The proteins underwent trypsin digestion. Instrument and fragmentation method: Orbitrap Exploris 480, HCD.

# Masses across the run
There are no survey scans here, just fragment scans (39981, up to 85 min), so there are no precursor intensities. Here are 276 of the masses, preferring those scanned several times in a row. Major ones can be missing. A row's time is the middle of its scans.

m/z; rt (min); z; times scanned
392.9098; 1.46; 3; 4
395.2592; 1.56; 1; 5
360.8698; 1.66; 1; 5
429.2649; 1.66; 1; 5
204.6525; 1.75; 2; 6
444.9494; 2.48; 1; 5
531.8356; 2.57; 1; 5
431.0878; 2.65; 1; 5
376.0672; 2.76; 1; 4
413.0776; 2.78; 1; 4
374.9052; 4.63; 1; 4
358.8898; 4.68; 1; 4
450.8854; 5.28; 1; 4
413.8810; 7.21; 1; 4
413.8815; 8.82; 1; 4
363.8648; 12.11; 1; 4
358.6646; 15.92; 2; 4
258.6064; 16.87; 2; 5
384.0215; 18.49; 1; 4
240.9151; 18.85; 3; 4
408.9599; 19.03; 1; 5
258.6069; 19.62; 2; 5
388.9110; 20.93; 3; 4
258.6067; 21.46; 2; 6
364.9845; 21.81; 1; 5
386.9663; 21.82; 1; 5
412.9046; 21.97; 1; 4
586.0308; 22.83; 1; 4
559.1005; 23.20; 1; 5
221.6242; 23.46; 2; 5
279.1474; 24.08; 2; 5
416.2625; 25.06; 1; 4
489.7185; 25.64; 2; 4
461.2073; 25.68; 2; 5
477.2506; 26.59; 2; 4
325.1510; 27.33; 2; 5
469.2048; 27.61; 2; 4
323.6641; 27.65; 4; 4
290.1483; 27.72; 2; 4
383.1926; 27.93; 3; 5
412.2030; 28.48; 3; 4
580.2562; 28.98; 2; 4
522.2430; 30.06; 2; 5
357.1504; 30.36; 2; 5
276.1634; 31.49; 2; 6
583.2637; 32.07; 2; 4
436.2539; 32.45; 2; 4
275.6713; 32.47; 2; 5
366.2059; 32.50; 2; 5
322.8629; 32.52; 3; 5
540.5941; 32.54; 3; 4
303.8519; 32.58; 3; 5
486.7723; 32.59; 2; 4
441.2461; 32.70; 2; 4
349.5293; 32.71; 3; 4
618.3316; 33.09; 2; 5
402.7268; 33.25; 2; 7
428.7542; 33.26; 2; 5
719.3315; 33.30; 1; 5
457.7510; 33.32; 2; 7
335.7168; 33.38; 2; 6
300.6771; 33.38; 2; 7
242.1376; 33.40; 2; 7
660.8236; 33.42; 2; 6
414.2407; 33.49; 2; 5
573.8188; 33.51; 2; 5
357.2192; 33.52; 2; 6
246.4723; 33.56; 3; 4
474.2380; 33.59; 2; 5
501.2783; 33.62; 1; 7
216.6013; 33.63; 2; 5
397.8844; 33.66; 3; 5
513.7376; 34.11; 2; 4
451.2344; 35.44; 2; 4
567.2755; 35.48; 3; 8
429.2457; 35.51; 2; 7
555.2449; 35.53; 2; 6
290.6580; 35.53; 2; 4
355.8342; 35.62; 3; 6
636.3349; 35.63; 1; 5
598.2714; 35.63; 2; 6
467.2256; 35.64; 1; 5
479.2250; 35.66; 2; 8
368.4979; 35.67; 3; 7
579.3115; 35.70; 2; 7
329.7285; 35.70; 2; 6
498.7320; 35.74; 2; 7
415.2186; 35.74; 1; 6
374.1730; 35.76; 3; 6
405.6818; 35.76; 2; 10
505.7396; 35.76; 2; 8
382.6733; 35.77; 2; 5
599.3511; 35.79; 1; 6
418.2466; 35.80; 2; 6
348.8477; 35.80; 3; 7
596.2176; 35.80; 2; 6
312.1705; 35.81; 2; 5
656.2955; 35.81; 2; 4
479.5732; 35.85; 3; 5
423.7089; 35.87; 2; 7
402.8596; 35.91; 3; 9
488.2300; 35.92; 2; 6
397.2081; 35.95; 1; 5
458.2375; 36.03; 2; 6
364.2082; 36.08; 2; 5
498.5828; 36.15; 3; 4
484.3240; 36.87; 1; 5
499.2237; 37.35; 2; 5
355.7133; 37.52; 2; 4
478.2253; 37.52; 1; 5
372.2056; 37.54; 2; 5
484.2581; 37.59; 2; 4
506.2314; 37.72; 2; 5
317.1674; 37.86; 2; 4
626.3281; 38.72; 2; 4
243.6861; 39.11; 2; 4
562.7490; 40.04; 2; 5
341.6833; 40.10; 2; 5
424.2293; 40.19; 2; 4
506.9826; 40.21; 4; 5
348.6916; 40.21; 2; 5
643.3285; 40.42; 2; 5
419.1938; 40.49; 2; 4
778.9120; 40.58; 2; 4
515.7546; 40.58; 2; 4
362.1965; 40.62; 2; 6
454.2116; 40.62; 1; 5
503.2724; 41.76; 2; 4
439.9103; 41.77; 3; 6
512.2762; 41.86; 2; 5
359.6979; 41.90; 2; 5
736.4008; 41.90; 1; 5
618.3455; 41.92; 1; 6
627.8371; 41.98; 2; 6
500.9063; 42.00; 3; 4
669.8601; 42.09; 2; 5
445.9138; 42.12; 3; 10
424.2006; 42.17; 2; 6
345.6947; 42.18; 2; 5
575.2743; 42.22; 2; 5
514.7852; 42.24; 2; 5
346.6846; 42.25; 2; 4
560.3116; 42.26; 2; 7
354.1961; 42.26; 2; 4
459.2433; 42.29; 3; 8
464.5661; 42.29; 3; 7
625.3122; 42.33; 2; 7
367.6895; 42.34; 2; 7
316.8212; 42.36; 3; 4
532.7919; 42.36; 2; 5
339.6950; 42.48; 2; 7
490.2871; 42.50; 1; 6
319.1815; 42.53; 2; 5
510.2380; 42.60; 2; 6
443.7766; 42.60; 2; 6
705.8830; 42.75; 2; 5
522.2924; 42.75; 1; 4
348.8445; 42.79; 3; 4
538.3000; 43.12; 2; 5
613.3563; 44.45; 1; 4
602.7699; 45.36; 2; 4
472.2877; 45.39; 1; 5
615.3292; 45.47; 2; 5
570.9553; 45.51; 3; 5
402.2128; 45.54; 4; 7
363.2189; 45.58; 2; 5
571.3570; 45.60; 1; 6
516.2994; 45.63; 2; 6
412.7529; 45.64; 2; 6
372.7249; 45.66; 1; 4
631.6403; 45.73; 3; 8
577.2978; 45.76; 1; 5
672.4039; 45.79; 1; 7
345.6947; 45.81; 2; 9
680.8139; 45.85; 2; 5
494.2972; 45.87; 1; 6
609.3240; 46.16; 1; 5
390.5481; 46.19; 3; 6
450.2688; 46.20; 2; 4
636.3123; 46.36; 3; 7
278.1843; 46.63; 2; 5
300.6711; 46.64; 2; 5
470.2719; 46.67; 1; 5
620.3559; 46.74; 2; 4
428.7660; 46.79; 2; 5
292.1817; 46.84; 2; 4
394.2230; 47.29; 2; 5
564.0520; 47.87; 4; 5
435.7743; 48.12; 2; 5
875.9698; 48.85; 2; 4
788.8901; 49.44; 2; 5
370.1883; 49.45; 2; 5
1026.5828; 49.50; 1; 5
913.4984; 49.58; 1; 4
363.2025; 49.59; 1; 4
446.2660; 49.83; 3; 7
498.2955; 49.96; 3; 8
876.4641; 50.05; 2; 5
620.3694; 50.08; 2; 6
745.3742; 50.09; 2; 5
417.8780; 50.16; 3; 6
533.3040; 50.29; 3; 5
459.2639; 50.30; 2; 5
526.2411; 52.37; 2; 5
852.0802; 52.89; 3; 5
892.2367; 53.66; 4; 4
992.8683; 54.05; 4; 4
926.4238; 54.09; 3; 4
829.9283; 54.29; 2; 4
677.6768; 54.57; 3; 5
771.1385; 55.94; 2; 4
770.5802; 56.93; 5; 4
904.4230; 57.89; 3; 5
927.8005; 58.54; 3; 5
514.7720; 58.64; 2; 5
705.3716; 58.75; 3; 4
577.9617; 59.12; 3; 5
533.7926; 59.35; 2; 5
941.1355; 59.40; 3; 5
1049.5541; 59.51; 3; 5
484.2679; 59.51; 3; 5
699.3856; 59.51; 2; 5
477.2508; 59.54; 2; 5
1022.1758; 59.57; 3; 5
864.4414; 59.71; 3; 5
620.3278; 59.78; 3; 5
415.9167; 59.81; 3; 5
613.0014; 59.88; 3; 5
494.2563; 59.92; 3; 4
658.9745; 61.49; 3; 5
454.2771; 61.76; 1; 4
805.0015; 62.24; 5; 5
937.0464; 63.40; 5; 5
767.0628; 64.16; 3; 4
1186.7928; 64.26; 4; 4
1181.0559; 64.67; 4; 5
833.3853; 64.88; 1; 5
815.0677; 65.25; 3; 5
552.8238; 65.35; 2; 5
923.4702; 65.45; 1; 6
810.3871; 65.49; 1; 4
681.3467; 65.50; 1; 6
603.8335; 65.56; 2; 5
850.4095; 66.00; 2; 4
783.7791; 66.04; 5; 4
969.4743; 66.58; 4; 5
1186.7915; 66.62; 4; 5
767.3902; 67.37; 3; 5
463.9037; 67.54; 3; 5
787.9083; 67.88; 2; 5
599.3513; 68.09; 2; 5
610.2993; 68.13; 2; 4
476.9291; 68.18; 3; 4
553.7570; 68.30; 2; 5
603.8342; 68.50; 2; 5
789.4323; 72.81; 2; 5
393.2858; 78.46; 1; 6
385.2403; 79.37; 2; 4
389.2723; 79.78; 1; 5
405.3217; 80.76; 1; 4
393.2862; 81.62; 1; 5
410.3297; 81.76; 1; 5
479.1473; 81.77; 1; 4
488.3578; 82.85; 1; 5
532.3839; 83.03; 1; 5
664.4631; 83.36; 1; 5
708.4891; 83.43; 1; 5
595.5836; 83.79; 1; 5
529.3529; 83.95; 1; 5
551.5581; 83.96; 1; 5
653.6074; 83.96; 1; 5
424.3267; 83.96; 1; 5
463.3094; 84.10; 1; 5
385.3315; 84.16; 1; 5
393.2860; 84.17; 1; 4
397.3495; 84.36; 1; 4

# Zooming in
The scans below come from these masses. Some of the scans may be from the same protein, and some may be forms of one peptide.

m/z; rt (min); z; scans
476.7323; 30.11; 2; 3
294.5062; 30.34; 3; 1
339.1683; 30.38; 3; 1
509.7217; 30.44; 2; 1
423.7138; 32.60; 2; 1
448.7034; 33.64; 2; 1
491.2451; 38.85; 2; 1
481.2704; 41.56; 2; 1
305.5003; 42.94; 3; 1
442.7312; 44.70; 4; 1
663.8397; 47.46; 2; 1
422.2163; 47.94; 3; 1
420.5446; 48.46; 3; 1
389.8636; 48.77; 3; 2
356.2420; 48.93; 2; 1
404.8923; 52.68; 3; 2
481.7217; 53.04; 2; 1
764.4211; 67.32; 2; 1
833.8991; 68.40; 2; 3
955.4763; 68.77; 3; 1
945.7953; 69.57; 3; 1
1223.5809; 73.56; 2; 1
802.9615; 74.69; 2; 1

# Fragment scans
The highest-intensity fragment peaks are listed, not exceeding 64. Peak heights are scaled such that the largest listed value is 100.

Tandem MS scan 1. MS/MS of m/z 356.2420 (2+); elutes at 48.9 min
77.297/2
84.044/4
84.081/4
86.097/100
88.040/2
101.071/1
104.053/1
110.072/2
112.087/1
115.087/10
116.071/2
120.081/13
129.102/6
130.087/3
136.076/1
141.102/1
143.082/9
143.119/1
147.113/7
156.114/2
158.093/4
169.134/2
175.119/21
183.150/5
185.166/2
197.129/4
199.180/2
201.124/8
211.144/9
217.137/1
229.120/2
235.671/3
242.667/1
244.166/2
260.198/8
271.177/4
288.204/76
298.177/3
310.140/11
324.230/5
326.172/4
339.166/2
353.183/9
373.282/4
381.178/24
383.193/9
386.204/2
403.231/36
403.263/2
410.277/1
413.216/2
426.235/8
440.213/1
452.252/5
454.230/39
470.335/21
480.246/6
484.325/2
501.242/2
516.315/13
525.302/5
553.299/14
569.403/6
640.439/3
Candidates, best first:
* AAVPLLK (65%)
* AGIPIIK (20%)
Fragments explained for the first candidate: 84.081 [imm. K-NH3] | 86.097 [imm. L/I] | 115.087 [a2] | 129.102 [y1-H2O] | 130.087 [y1-NH3] | 143.082 [b2] | 147.113 [y1] | 235.671 [y4(2+)] | 260.198 [y2] | 324.230 [int(PLL)] | 373.282 [y3] | 470.335 [y4] | 569.403 [y5] | 640.439 [y6]

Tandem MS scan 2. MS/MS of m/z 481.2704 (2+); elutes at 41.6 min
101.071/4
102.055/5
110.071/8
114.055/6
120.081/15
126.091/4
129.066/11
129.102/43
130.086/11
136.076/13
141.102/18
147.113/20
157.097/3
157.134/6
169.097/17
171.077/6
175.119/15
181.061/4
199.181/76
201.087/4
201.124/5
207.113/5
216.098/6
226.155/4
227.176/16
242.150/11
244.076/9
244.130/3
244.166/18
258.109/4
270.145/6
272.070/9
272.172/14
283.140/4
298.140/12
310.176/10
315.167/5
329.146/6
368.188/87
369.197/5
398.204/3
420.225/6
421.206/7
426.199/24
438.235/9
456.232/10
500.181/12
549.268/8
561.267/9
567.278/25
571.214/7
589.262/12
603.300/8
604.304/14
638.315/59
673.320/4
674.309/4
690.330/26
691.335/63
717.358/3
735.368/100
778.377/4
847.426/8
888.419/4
Candidates, best first:
* LLPAEQYK (99%)
Peaks accounted for: 101.071 [imm. Q] | 102.055 [imm. E] | 129.102 [y1-H2O] | 130.086 [y1-NH3] | 136.076 [imm. Y] | 141.102 [int(PA-CO)] | 147.113 [y1] | 169.097 [int(PA)] | 199.181 [a2] | 201.087 [int(AE)] | 227.176 [b2] | 258.109 [int(EQ)] | 298.140 [int(PAE)] | 310.176 [y2] | 329.146 [int(AEQ)] | 368.188 [y6(2+)] | 420.225 [y3-H2O] | 421.206 [y3-NH3] | 426.199 [int(PAEQ)] | 438.235 [y3] | 549.268 [y4-H2O] | 567.278 [y4] | 589.262 [int(PAEQY)] | 638.315 [y5] | 717.358 [y6-H2O] | 735.368 [y6]

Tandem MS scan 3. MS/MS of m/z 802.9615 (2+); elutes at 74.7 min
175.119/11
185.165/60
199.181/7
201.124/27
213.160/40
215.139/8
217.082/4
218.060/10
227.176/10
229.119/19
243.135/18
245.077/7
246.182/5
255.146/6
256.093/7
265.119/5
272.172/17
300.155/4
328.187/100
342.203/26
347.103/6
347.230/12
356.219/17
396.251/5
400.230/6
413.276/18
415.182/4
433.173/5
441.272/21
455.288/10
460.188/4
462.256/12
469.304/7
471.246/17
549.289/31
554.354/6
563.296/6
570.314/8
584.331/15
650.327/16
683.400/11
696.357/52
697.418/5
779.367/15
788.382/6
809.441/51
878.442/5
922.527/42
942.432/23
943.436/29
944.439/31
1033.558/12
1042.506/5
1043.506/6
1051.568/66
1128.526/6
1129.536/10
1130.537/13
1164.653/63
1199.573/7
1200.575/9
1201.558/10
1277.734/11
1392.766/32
Candidates, best first:
* VLDILEILFSDTVK (99%)
Peaks accounted for: 185.165 [a2] | 199.181 [int(IL-CO)] | 201.124 [int(TV)] | 213.160 [b2] | 215.139 [int(LE-CO)] | 217.082 [int(DT)] | 227.176 [int(IL)] | 229.119 [int(LD)] | 243.135 [int(LE)] | 246.182 [y2] | 328.187 [b3] | 342.203 [int(LDI)] | 347.230 [y3] | 356.219 [int(ILE)] | 413.276 [a4] | 441.272 [b4] | 455.288 [int(LDIL)] | 462.256 [y4] | 469.304 [int(ILEI)] | 471.246 [int(DILE)] | 549.289 [y5] | 554.354 [b5] | 683.400 [b6] | 696.357 [y6] | 809.441 [y7] | 922.527 [y8] | 1033.558 [y9-H2O] | 1051.568 [y9] | 1164.653 [y10] | 1277.734 [y11] | 1392.766 [y12]

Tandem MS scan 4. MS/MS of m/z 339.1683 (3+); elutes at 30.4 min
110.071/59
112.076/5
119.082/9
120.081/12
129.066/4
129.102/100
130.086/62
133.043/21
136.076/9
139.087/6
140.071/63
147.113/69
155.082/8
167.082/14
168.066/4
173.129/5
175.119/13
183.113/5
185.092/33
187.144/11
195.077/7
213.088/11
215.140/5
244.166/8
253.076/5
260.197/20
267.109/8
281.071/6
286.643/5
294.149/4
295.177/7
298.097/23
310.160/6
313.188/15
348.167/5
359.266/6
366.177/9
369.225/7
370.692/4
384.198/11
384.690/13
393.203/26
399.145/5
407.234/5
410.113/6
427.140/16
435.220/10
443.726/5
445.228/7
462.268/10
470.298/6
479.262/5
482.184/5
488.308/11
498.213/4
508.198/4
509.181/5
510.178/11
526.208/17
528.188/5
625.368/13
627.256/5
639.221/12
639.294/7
Candidates, best first:
* ETC(+57.02)HEVLK (99%)
Peaks accounted for: 110.071 [imm. H] | 129.102 [y1-H2O] | 130.086 [y1-NH3] | 133.043 [imm. C(cam)] | 147.113 [y1] | 213.088 [b2-H2O] | 260.197 [y2] | 267.109 [int(HE)] | 298.097 [int(C(+57.02)H)] | 313.188 [y5(2+)] | 348.167 [int(HEV-H2O)] | 359.266 [y3] | 366.177 [int(HEV)] | 384.198 [y6-H2O(2+)] | 384.690 [y6-NH3(2+)] | 393.203 [y6(2+)] | 399.145 [int(TC(+57.02)H)] | 427.140 [int(C(+57.02)HE)] | 443.726 [y7(2+)] | 470.298 [y4-H2O] | 479.262 [int(HEVL)] | 488.308 [y4] | 510.178 [b4-H2O] | 526.208 [int(C(+57.02)HEV)] | 528.188 [b4] | 625.368 [y5] | 639.221 [b5-H2O]

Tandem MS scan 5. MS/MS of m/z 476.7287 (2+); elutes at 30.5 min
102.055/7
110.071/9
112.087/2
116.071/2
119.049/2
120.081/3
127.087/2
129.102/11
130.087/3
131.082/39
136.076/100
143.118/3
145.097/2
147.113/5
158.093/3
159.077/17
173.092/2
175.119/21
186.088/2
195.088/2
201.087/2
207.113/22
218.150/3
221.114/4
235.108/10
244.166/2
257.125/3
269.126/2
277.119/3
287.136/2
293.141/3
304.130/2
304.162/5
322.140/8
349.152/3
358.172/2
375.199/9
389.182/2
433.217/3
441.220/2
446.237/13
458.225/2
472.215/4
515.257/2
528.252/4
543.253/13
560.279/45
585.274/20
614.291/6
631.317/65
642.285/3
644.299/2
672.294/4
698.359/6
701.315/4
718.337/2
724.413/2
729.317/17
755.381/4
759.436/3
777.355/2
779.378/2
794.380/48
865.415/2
Candidates, best first:
* SAYANAAER (99%)
Peaks accounted for: 102.055 [imm. E] | 112.087 [imm. R-NH3] | 131.082 [a2] | 136.076 [imm. Y] | 158.093 [y1-NH3] | 159.077 [b2] | 173.092 [int(AE-CO)] | 175.119 [y1] | 186.088 [int(AN)] | 201.087 [int(AE)] | 207.113 [int(AY-CO)] | 235.108 [int(AY)] | 257.125 [int(ANA)] | 287.136 [y2-NH3] | 304.130 [b3-H2O] | 304.162 [y2] | 322.140 [b3] | 349.152 [int(YAN)] | 358.172 [y3-NH3] | 375.199 [y3] | 389.182 [y7-NH3(2+)] | 433.217 [y8(2+)] | 446.237 [y4] | 543.253 [y5-NH3] | 560.279 [y5] | 614.291 [y6-NH3] | 631.317 [y6] | 777.355 [y7-NH3] | 794.380 [y7] | 865.415 [y8]

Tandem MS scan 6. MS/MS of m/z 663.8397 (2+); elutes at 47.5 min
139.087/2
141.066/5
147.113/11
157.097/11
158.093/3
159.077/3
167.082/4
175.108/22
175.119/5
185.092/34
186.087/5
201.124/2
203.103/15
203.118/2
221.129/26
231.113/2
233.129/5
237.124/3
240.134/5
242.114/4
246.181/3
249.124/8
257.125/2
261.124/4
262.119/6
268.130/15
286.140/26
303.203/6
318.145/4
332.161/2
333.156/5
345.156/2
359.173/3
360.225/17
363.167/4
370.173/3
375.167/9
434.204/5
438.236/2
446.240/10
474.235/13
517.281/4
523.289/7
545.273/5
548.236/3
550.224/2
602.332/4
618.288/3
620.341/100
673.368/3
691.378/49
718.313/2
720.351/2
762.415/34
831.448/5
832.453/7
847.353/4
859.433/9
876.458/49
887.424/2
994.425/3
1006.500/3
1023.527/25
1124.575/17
Candidates, best first:
* TTTFNAAPYGGVK (99%)
Peaks accounted for: 147.113 [y1] | 157.097 [int(GV)] | 158.093 [int(NA-CO)] | 175.108 [a2] | 185.092 [b2-H2O] | 186.087 [int(NA)] | 203.103 [b2] | 221.129 [int(TF-CO)] | 231.113 [int(TF-H2O)] | 233.129 [int(PY-CO)] | 240.134 [int(AAP)] | 246.181 [y2] | 249.124 [int(TF)] | 257.125 [int(NAA)] | 261.124 [int(PY)] | 262.119 [int(FN)] | 286.140 [b3-H2O] | 303.203 [y3] | 318.145 [int(PYG)] | 332.161 [int(APY)] | 333.156 [int(FNA)] | 345.156 [int(TFN-H2O)] | 360.225 [y4] | 363.167 [int(TFN)] | 375.167 [int(PYGG)] | 434.204 [int(TFNA)] | 474.235 [int(PYGGV)] | 523.289 [y5] | 548.236 [b5-NH3] | 618.288 [b6-H2O] | 620.341 [y6] | 691.378 [y7] | 762.415 [y8] | 859.433 [y9-NH3] | 876.458 [y9] | 1006.500 [y10-NH3] | 1023.527 [y10] | 1124.575 [y11]

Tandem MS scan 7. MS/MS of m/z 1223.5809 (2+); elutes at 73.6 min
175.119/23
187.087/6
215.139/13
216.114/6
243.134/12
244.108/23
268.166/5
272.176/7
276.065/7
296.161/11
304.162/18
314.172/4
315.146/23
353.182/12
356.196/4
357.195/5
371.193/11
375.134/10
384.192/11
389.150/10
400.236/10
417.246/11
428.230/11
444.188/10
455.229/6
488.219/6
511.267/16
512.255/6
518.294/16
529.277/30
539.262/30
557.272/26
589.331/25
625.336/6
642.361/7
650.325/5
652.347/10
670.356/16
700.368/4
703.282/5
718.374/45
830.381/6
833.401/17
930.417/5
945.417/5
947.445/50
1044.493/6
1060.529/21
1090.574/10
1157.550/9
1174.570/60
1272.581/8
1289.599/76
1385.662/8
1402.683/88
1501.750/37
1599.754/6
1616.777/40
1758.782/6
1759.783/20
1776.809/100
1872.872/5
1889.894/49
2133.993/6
Candidates, best first:
* ELAGWIC(+57.02)DVLDNINDEATIER (99%)
Peaks accounted for: 175.119 [y1] | 215.139 [a2] | 216.114 [int(GW-CO)] | 243.134 [b2] | 244.108 [int(GW)] | 276.065 [int(C(+57.02)D)] | 296.161 [b3-H2O] | 304.162 [y2] | 314.172 [b3] | 315.146 [int(AGW)] | 353.182 [b4-H2O] | 357.195 [int(GWI)] | 371.193 [b4] | 375.134 [int(C(+57.02)DV)] | 389.150 [int(IC(+57.02)D)] | 417.246 [y3] | 428.230 [int(LAGW)] | 488.219 [int(IC(+57.02)DV)] | 518.294 [y4] | 529.277 [a5] | 539.262 [b5-H2O] | 557.272 [b5] | 589.331 [y5] | 642.361 [a6] | 652.347 [b6-H2O] | 670.356 [b6] | 700.368 [y6-H2O] | 718.374 [y6] | 830.381 [b7] | 833.401 [y7] | 930.417 [y8-NH3] | 945.417 [b8] | 947.445 [y8] | 1044.493 [b9] | 1060.529 [y9] | 1174.570 [y10] | 1289.599 [y11] | 1385.662 [y12-NH3] | 1402.683 [y12] | 1501.750 [y13] | 1599.754 [y14-NH3] | 1616.777 [y14] | 1759.783 [y15-NH3] | 1776.809 [y15] | 1872.872 [y16-NH3] | 1889.894 [y16]

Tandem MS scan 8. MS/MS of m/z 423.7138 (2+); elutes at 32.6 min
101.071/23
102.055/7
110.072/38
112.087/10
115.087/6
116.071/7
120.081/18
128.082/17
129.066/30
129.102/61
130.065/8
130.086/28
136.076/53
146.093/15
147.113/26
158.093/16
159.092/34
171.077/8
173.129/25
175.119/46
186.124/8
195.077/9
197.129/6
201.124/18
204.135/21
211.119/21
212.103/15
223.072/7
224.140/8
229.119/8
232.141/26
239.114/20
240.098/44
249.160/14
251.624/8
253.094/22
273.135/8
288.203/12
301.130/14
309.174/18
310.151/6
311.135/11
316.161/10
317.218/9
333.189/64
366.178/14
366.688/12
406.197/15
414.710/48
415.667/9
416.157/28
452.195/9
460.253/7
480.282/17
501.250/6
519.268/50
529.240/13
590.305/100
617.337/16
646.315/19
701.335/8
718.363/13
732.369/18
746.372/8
Candidates, best first:
* QQAWTGR (99%)
Peaks accounted for: 101.071 [a1] | 112.087 [imm. R-NH3] | 158.093 [y1-NH3] | 159.092 [imm. W] | 175.119 [y1] | 232.141 [y2] | 239.114 [b2-H2O] | 240.098 [b2-NH3] | 251.624 [y4-NH3(2+)] | 310.151 [b3-H2O] | 311.135 [b3-NH3] | 316.161 [y3-NH3] | 333.189 [y3] | 414.710 [prec-H2O(2+)] | 519.268 [y4] | 590.305 [y5] | 701.335 [y6-NH3] | 718.363 [y6]

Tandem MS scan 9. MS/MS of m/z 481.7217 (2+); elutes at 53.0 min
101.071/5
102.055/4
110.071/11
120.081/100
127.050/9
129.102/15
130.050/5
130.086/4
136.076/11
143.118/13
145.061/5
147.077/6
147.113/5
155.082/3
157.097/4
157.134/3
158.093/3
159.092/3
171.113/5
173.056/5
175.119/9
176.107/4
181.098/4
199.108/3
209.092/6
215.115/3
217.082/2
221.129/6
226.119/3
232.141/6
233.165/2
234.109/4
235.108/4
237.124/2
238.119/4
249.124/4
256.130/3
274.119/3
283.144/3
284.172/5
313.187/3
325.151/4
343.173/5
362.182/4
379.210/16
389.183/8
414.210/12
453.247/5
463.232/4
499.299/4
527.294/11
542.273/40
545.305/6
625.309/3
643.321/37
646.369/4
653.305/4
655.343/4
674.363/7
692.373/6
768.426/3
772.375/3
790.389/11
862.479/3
Candidates, best first:
* GN(+0.98)FTYFGR (98%)
Peaks accounted for: 120.081 [imm. F] | 136.076 [imm. Y] | 145.061 [a2] | 158.093 [y1-NH3] | 173.056 [b2] | 175.119 [y1] | 215.115 [y2-NH3] | 221.129 [int(FT-CO)] | 232.141 [y2] | 249.124 [int(FT)] | 362.182 [y3-NH3] | 379.210 [y3] | 542.273 [y4] | 625.309 [y5-H2O] | 643.321 [y5] | 772.375 [y6-H2O] | 790.389 [y6]

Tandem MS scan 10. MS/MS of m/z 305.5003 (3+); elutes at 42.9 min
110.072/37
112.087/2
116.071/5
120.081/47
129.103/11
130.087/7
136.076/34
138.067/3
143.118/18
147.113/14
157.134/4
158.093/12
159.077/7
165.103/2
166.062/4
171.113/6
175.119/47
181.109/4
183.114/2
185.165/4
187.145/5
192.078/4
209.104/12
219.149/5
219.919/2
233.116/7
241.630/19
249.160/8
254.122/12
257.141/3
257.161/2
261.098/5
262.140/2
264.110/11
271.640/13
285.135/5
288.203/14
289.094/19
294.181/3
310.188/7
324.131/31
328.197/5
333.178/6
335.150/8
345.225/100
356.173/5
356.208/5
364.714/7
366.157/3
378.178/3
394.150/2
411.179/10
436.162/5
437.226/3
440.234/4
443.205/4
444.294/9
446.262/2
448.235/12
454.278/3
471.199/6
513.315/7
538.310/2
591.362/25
Candidates, best first:
* DAHFVGIR (99%)
Peaks accounted for: 110.072 [imm. H] | 112.087 [imm. R-NH3] | 120.081 [imm. F] | 143.118 [int(GI-CO)] | 158.093 [y1-NH3] | 159.077 [a2] | 171.113 [int(GI)] | 175.119 [y1] | 181.109 [int(AH-CO)] | 209.104 [int(AH)] | 257.141 [int(HF-CO)] | 285.135 [int(HF)] | 288.203 [y2] | 324.131 [b3] | 328.197 [y3-NH3] | 345.225 [y3] | 356.173 [int(AHF)] | 364.714 [y6(2+)] | 443.205 [a4] | 444.294 [y4] | 471.199 [b4] | 591.362 [y5]

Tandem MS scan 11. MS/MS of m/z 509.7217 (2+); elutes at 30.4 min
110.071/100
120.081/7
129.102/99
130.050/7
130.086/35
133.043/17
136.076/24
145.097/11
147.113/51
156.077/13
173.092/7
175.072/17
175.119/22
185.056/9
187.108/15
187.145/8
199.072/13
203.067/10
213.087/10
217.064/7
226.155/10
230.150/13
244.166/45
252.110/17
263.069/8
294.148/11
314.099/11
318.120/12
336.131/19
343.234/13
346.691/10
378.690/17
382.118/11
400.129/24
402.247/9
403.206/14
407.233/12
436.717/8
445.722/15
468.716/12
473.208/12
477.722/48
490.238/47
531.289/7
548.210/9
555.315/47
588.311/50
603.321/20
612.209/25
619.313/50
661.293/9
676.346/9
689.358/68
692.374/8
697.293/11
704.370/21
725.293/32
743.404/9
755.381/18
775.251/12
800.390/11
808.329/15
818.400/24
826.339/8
Candidates, best first:
* M(+15.99)DHPDLM(+15.99)K (99%)
Peaks accounted for: 110.071 [imm. H] | 129.102 [y1-H2O] | 130.086 [y1-NH3] | 147.113 [y1] | 199.072 [b2-CH4SO] | 230.150 [y2-CH4SO] | 263.069 [b2] | 294.148 [y2] | 336.131 [b3-CH4SO] | 343.234 [y3-CH4SO] | 346.691 [y6-CH4SO(2+)] | 378.690 [y6(2+)] | 382.118 [b3-H2O] | 400.129 [b3] | 407.233 [y3] | 473.208 [int(PDLM(+15.99))] | 477.722 [prec-CH4SO(2+)] | 548.210 [b5-CH4SO] | 555.315 [y5-CH4SO] | 612.209 [b5] | 619.313 [y5] | 661.293 [b6-CH4SO] | 692.374 [y6-CH4SO] | 725.293 [b6] | 808.329 [b7-CH4SO]

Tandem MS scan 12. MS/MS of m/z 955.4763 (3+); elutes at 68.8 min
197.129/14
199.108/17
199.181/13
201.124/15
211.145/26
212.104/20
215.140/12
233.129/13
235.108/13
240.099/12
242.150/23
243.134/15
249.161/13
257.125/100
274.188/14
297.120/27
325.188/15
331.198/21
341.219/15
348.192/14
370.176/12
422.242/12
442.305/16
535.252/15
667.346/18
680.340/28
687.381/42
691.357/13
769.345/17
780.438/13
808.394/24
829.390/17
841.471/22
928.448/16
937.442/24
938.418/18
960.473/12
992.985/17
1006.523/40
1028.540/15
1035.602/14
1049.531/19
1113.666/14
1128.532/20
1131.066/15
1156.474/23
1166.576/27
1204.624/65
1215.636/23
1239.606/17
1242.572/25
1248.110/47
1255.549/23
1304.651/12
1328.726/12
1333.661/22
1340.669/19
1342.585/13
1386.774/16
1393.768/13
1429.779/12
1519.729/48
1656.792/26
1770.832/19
Candidates, best first:
* GQAIYAYITLNHGEEPTPELYTEVR (99%)
Peaks accounted for: 240.099 [b3-NH3] | 257.125 [b3] | 274.188 [y2] | 348.192 [int(AIY)] | 667.346 [y5] | 992.985 [y17(2+)] | 1006.523 [y8] | 1049.531 [y18(2+)] | 1131.066 [y19(2+)] | 1166.576 [y20(2+)] | 1204.624 [y10] | 1239.606 [y21-NH3(2+)] | 1248.110 [y21(2+)] | 1304.651 [y22(2+)] | 1333.661 [y11] | 1519.729 [y13] | 1656.792 [y14] | 1770.832 [y15]
Probable second peptide in the scan: VLQALGSEPIQYAVPVVK, charge 2, m/z 956.05; its peaks: 341.219 [b3] | 442.305 [y4] | 1113.666 [y10] | 1386.774 [y13]

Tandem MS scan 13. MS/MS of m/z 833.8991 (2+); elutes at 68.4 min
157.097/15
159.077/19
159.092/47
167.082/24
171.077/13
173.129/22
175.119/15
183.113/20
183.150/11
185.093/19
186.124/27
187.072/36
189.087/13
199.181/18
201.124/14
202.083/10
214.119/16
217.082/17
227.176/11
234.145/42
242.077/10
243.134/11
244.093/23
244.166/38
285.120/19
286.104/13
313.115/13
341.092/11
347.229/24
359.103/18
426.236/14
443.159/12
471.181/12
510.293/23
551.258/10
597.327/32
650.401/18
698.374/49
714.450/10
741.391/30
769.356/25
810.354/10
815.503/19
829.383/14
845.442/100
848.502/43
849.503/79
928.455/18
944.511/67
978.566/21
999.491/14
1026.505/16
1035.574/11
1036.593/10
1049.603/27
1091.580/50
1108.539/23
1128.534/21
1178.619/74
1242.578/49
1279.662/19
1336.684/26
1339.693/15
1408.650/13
Candidates, best first:
* ADGSGTSFVFTSYLSK (99%)
Peaks accounted for: 159.077 [a2] | 187.072 [b2] | 202.083 [int(GSG)] | 234.145 [y2] | 244.093 [b3] | 313.115 [b4-H2O] | 347.229 [y3] | 471.181 [b6-H2O] | 510.293 [y4] | 597.327 [y5] | 698.374 [y6] | 845.442 [y7] | 944.511 [y8] | 1091.580 [y9] | 1178.619 [y10] | 1279.662 [y11] | 1336.684 [y12]
Probable second peptide in the scan: ESC(+57.02)LEAYTGIVQGLK, charge 2, m/z 834.42; its peaks: 217.082 [b2] | 714.450 [y7] | 815.503 [y8] | 978.566 [y9] | 1049.603 [y10] | 1408.650 [b13]

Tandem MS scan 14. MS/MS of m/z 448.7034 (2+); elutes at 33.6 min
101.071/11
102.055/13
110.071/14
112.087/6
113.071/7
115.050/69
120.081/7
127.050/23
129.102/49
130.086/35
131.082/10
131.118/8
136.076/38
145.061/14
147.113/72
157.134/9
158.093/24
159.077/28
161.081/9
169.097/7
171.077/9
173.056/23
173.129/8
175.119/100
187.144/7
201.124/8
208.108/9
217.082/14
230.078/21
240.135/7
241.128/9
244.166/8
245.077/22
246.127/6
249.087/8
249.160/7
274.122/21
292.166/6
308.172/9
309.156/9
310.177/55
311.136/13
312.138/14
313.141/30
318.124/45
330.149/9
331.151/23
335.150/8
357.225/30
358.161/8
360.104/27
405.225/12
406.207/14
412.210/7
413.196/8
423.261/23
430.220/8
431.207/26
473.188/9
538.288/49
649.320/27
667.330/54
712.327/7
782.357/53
Candidates, best first:
* GGDEDLYK (99%)
Peaks accounted for: 102.055 [imm. E] | 115.050 [b2] | 129.102 [y1-H2O] | 130.086 [y1-NH3] | 136.076 [imm. Y] | 147.113 [y1] | 230.078 [b3] | 292.166 [y2-H2O] | 310.177 [y2] | 358.161 [int(EDL)] | 360.104 [int(DED)] | 423.261 [y3] | 473.188 [int(DEDL)] | 538.288 [y4] | 649.320 [y5-H2O] | 667.330 [y5] | 782.357 [y6]

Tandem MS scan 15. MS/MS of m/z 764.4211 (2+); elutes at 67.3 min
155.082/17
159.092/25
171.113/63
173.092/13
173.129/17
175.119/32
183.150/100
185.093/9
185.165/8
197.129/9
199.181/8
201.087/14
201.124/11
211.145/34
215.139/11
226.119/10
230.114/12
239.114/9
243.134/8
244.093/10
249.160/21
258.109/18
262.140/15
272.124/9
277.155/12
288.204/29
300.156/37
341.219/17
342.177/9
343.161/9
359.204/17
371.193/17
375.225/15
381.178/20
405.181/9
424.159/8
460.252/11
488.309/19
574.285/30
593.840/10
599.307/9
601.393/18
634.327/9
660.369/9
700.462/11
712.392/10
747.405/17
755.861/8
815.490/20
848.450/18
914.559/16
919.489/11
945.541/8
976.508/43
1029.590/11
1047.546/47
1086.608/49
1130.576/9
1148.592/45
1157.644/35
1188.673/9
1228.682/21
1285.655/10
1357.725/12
Candidates, best first:
* AVEAAGDVDVLLLDK (90%)
Peaks accounted for: 171.113 [b2] | 244.093 [int(AGD)] | 262.140 [y2] | 272.124 [int(EAA)] | 300.156 [b3] | 343.161 [int(AGDV)] | 371.193 [b4] | 375.225 [y3] | 488.309 [y4] | 601.393 [y5] | 700.462 [y6] | 815.490 [y7] | 914.559 [y8] | 1029.590 [y9] | 1086.608 [y10] | 1157.644 [y11] | 1228.682 [y12] | 1357.725 [y13]

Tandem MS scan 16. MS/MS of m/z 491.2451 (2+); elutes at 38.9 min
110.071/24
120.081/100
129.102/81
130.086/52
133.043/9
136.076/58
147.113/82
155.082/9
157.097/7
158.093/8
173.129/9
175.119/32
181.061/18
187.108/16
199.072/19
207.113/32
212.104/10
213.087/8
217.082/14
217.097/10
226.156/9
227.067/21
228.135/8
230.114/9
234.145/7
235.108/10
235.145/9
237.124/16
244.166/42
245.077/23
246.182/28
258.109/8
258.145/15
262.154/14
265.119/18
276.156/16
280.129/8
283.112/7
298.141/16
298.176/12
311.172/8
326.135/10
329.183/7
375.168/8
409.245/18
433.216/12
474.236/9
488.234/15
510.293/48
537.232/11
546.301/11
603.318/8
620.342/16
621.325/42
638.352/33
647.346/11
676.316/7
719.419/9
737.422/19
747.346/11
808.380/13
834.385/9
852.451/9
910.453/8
Candidates, best first:
* EDVQTYVK (90%)
Peaks accounted for: 129.102 [y1-H2O] | 130.086 [y1-NH3] | 136.076 [imm. Y] | 147.113 [y1] | 217.082 [a2] | 227.067 [b2-H2O] | 245.077 [b2] | 246.182 [y2] | 311.172 [int(VQT-H2O)] | 326.135 [b3-H2O] | 329.183 [int(VQT)] | 409.245 [y3] | 510.293 [y4] | 620.342 [y5-H2O] | 621.325 [y5-NH3] | 638.352 [y5] | 737.422 [y6] | 852.451 [y7]

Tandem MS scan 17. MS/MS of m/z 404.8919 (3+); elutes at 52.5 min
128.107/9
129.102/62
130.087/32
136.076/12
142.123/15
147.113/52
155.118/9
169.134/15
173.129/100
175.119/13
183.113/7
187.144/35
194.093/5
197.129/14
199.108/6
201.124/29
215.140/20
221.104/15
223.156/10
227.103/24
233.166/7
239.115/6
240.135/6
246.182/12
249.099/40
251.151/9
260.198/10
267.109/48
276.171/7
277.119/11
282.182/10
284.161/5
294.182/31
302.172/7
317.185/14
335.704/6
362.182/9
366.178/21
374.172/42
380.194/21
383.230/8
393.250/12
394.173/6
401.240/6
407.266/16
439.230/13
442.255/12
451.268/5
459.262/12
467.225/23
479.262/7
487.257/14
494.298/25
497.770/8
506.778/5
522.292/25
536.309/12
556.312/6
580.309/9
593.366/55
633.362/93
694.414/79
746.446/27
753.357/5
Candidates, best first:
* TVEHIPEFIK (99%)
Peaks accounted for: 129.102 [y1-H2O] | 130.087 [y1-NH3] | 147.113 [y1] | 173.129 [a2] | 183.113 [b2-H2O] | 201.124 [b2] | 260.198 [y2] | 302.172 [a3] | 317.185 [y5(2+)] | 362.182 [int(EHI-H2O)] | 366.178 [int(VEH)] | 374.172 [int(PEF)] | 380.194 [int(EHI)] | 407.266 [y3] | 439.230 [a4] | 442.255 [y7(2+)] | 467.225 [b4] | 479.262 [int(VEHI)] | 487.257 [int(IPEF)] | 497.770 [y8-H2O(2+)] | 506.778 [y8(2+)] | 536.309 [y4] | 556.312 [y9(2+)] | 580.309 [b5] | 633.362 [y5] | 746.446 [y6]

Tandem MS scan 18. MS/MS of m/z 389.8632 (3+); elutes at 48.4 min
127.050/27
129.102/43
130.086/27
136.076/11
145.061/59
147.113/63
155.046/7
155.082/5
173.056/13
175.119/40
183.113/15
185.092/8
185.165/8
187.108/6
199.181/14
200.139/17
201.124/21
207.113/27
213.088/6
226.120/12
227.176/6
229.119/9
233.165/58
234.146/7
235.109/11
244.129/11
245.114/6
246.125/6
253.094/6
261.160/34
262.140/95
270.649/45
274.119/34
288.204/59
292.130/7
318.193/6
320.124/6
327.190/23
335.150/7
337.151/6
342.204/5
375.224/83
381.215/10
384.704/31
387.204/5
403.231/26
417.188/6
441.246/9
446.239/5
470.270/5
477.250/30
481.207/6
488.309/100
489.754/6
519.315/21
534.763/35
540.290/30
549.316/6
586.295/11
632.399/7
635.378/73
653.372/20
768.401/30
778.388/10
Candidates, best first:
* N(+0.98)GNIDLHDLR (95%)
Peaks accounted for: 145.061 [a2] | 155.046 [b2-H2O] | 173.056 [b2] | 175.119 [y1] | 270.649 [y4(2+)] | 288.204 [y2] | 327.190 [y5(2+)] | 342.204 [int(IDL)] | 384.704 [y6(2+)] | 403.231 [y3] | 441.246 [y7(2+)] | 481.207 [int(DLHD)] | 489.754 [y8-NH3(2+)] | 540.290 [y4] | 653.372 [y5] | 768.401 [y6]

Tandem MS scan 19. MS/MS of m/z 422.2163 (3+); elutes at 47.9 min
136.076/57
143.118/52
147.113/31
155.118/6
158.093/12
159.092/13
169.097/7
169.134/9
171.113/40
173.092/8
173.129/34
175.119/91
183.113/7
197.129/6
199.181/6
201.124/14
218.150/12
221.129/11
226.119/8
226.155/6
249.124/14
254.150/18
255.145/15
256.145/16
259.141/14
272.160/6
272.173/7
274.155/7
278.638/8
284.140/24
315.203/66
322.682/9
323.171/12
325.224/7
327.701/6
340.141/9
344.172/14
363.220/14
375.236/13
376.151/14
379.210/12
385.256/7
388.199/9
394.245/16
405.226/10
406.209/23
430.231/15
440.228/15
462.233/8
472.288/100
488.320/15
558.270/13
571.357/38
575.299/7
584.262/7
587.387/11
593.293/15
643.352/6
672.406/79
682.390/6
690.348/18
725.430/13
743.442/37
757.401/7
Candidates, best first:
* YKPWPYDPAK (99%)
Peaks accounted for: 136.076 [imm. Y] | 147.113 [y1] | 159.092 [imm. W] | 201.124 [y2-NH3] | 218.150 [y2] | 274.155 [b2-H2O] | 315.203 [y3] | 376.151 [int(PYD)] | 430.231 [y4] | 558.270 [b4-NH3] | 575.299 [b4] | 593.293 [y5] | 690.348 [y6]

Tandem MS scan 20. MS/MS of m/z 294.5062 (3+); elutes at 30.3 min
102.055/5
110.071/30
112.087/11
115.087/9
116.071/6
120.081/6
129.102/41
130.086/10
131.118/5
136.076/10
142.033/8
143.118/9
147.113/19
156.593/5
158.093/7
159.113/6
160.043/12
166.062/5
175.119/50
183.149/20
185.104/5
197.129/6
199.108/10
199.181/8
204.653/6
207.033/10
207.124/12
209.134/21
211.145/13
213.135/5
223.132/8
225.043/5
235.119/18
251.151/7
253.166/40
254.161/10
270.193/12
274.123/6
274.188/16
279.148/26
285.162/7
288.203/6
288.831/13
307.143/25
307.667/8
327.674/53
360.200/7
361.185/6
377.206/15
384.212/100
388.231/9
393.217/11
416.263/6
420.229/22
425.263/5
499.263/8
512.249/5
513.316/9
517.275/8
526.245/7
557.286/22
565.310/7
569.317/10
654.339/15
Candidates, best first:
* KVPHLC(+57.02)K (99%)
Peaks accounted for: 110.071 [imm. H] | 129.102 [y1-H2O] | 130.086 [y1-NH3] | 147.113 [y1] | 211.145 [b2-NH3] | 223.132 [b4-NH3(2+)] | 279.148 [y4(2+)] | 288.831 [prec-NH3(3+)] | 307.143 [y2] | 327.674 [y5(2+)] | 377.206 [y6(2+)] | 420.229 [y3] | 557.286 [y4] | 654.339 [y5]

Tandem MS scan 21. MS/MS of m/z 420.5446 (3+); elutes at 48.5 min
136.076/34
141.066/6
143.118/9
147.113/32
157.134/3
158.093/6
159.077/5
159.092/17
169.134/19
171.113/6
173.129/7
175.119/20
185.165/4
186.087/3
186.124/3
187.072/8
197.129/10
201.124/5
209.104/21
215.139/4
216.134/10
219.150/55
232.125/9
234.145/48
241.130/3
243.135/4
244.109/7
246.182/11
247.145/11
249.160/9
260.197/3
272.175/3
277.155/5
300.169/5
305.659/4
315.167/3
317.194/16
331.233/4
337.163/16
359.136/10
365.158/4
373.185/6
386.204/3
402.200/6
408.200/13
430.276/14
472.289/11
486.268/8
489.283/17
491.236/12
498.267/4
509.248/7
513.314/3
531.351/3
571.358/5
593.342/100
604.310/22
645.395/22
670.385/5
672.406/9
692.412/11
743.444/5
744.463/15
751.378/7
Candidates, best first:
* AHQATFDGWVK (99%)
Peaks accounted for: 147.113 [y1] | 159.092 [imm. W] | 209.104 [b2] | 246.182 [y2] | 337.163 [b3] | 359.136 [int(DGW)] | 408.200 [b4] | 489.283 [y4] | 491.236 [b5-H2O] | 509.248 [b5] | 604.310 [y5] | 751.378 [y6]

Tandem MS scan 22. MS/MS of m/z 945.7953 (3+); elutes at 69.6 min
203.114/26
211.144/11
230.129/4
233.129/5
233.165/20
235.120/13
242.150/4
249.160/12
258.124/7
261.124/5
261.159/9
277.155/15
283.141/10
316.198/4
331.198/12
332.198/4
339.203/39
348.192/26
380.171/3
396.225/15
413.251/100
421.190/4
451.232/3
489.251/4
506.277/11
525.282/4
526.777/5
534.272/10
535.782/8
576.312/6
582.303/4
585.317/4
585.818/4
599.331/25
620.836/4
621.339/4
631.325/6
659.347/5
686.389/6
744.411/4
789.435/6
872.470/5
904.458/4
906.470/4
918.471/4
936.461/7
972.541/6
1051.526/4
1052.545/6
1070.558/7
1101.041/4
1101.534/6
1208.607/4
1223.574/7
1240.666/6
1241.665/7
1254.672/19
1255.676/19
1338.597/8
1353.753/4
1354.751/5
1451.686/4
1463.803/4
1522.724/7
Candidates, best first:
* LFC(+57.02)TLGGNIHTVAIDGDFDAC(+57.02)QALVK (90%)
Peaks accounted for: 233.165 [a2] | 261.159 [b2] | 421.190 [b3] | 789.435 [y7] | 904.458 [y8] | 1051.526 [y9] | 1101.041 [y21(2+)] | 1101.534 [y21(2+) 13C] | 1223.574 [y11] | 1338.597 [y12] | 1451.686 [y13] | 1522.724 [y14]

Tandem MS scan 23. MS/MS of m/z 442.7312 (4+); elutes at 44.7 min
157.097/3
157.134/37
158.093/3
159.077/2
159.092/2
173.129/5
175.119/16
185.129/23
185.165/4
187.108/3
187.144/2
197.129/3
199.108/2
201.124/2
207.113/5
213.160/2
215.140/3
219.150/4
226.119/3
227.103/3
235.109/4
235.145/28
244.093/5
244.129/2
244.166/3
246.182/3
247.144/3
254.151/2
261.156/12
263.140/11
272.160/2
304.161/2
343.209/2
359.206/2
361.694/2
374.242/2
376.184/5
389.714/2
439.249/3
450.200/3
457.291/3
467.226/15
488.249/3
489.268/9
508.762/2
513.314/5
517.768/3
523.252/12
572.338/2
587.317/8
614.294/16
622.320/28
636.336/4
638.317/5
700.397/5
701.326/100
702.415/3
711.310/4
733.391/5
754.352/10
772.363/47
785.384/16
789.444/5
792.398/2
Candidates, best first:
* VSGHKPEGIEPFDQVK with an M+1 precursor (90%)
Peaks accounted for: 187.108 [b2] | 226.119 [b3-H2O] | 244.129 [b3] | 246.182 [y2] | 374.242 [y3] | 489.268 [y4] | 508.762 [b10-H2O(2+)] | 517.768 [b10(2+)] | 636.336 [y5] | 733.391 [y6] | 792.398 [b8]

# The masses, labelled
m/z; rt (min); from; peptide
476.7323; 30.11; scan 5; SAYANAAER
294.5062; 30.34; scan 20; KVPHLC(+57.02)K
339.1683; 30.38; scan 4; ETC(+57.02)HEVLK
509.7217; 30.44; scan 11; M(+15.99)DHPDLM(+15.99)K
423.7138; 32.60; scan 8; QQAWTGR
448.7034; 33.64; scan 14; GGDEDLYK
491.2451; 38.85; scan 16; EDVQTYVK
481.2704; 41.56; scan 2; LLPAEQYK
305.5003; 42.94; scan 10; DAHFVGIR
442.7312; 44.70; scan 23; VSGHKPEGIEPFDQVK with an M+1 precursor
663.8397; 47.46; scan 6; TTTFNAAPYGGVK
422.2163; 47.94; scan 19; YKPWPYDPAK
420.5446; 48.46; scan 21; AHQATFDGWVK
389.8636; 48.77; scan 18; N(+0.98)GNIDLHDLR
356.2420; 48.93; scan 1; AAVPLLK (uncertain)
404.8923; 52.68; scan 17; TVEHIPEFIK
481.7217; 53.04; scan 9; GN(+0.98)FTYFGR
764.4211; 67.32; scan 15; AVEAAGDVDVLLLDK
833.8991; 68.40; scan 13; ADGSGTSFVFTSYLSK
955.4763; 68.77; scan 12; GQAIYAYITLNHGEEPTPELYTEVR
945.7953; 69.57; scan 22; LFC(+57.02)TLGGNIHTVAIDGDFDAC(+57.02)QALVK
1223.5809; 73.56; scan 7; ELAGWIC(+57.02)DVLDNINDEATIER
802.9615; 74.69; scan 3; VLDILEILFSDTVK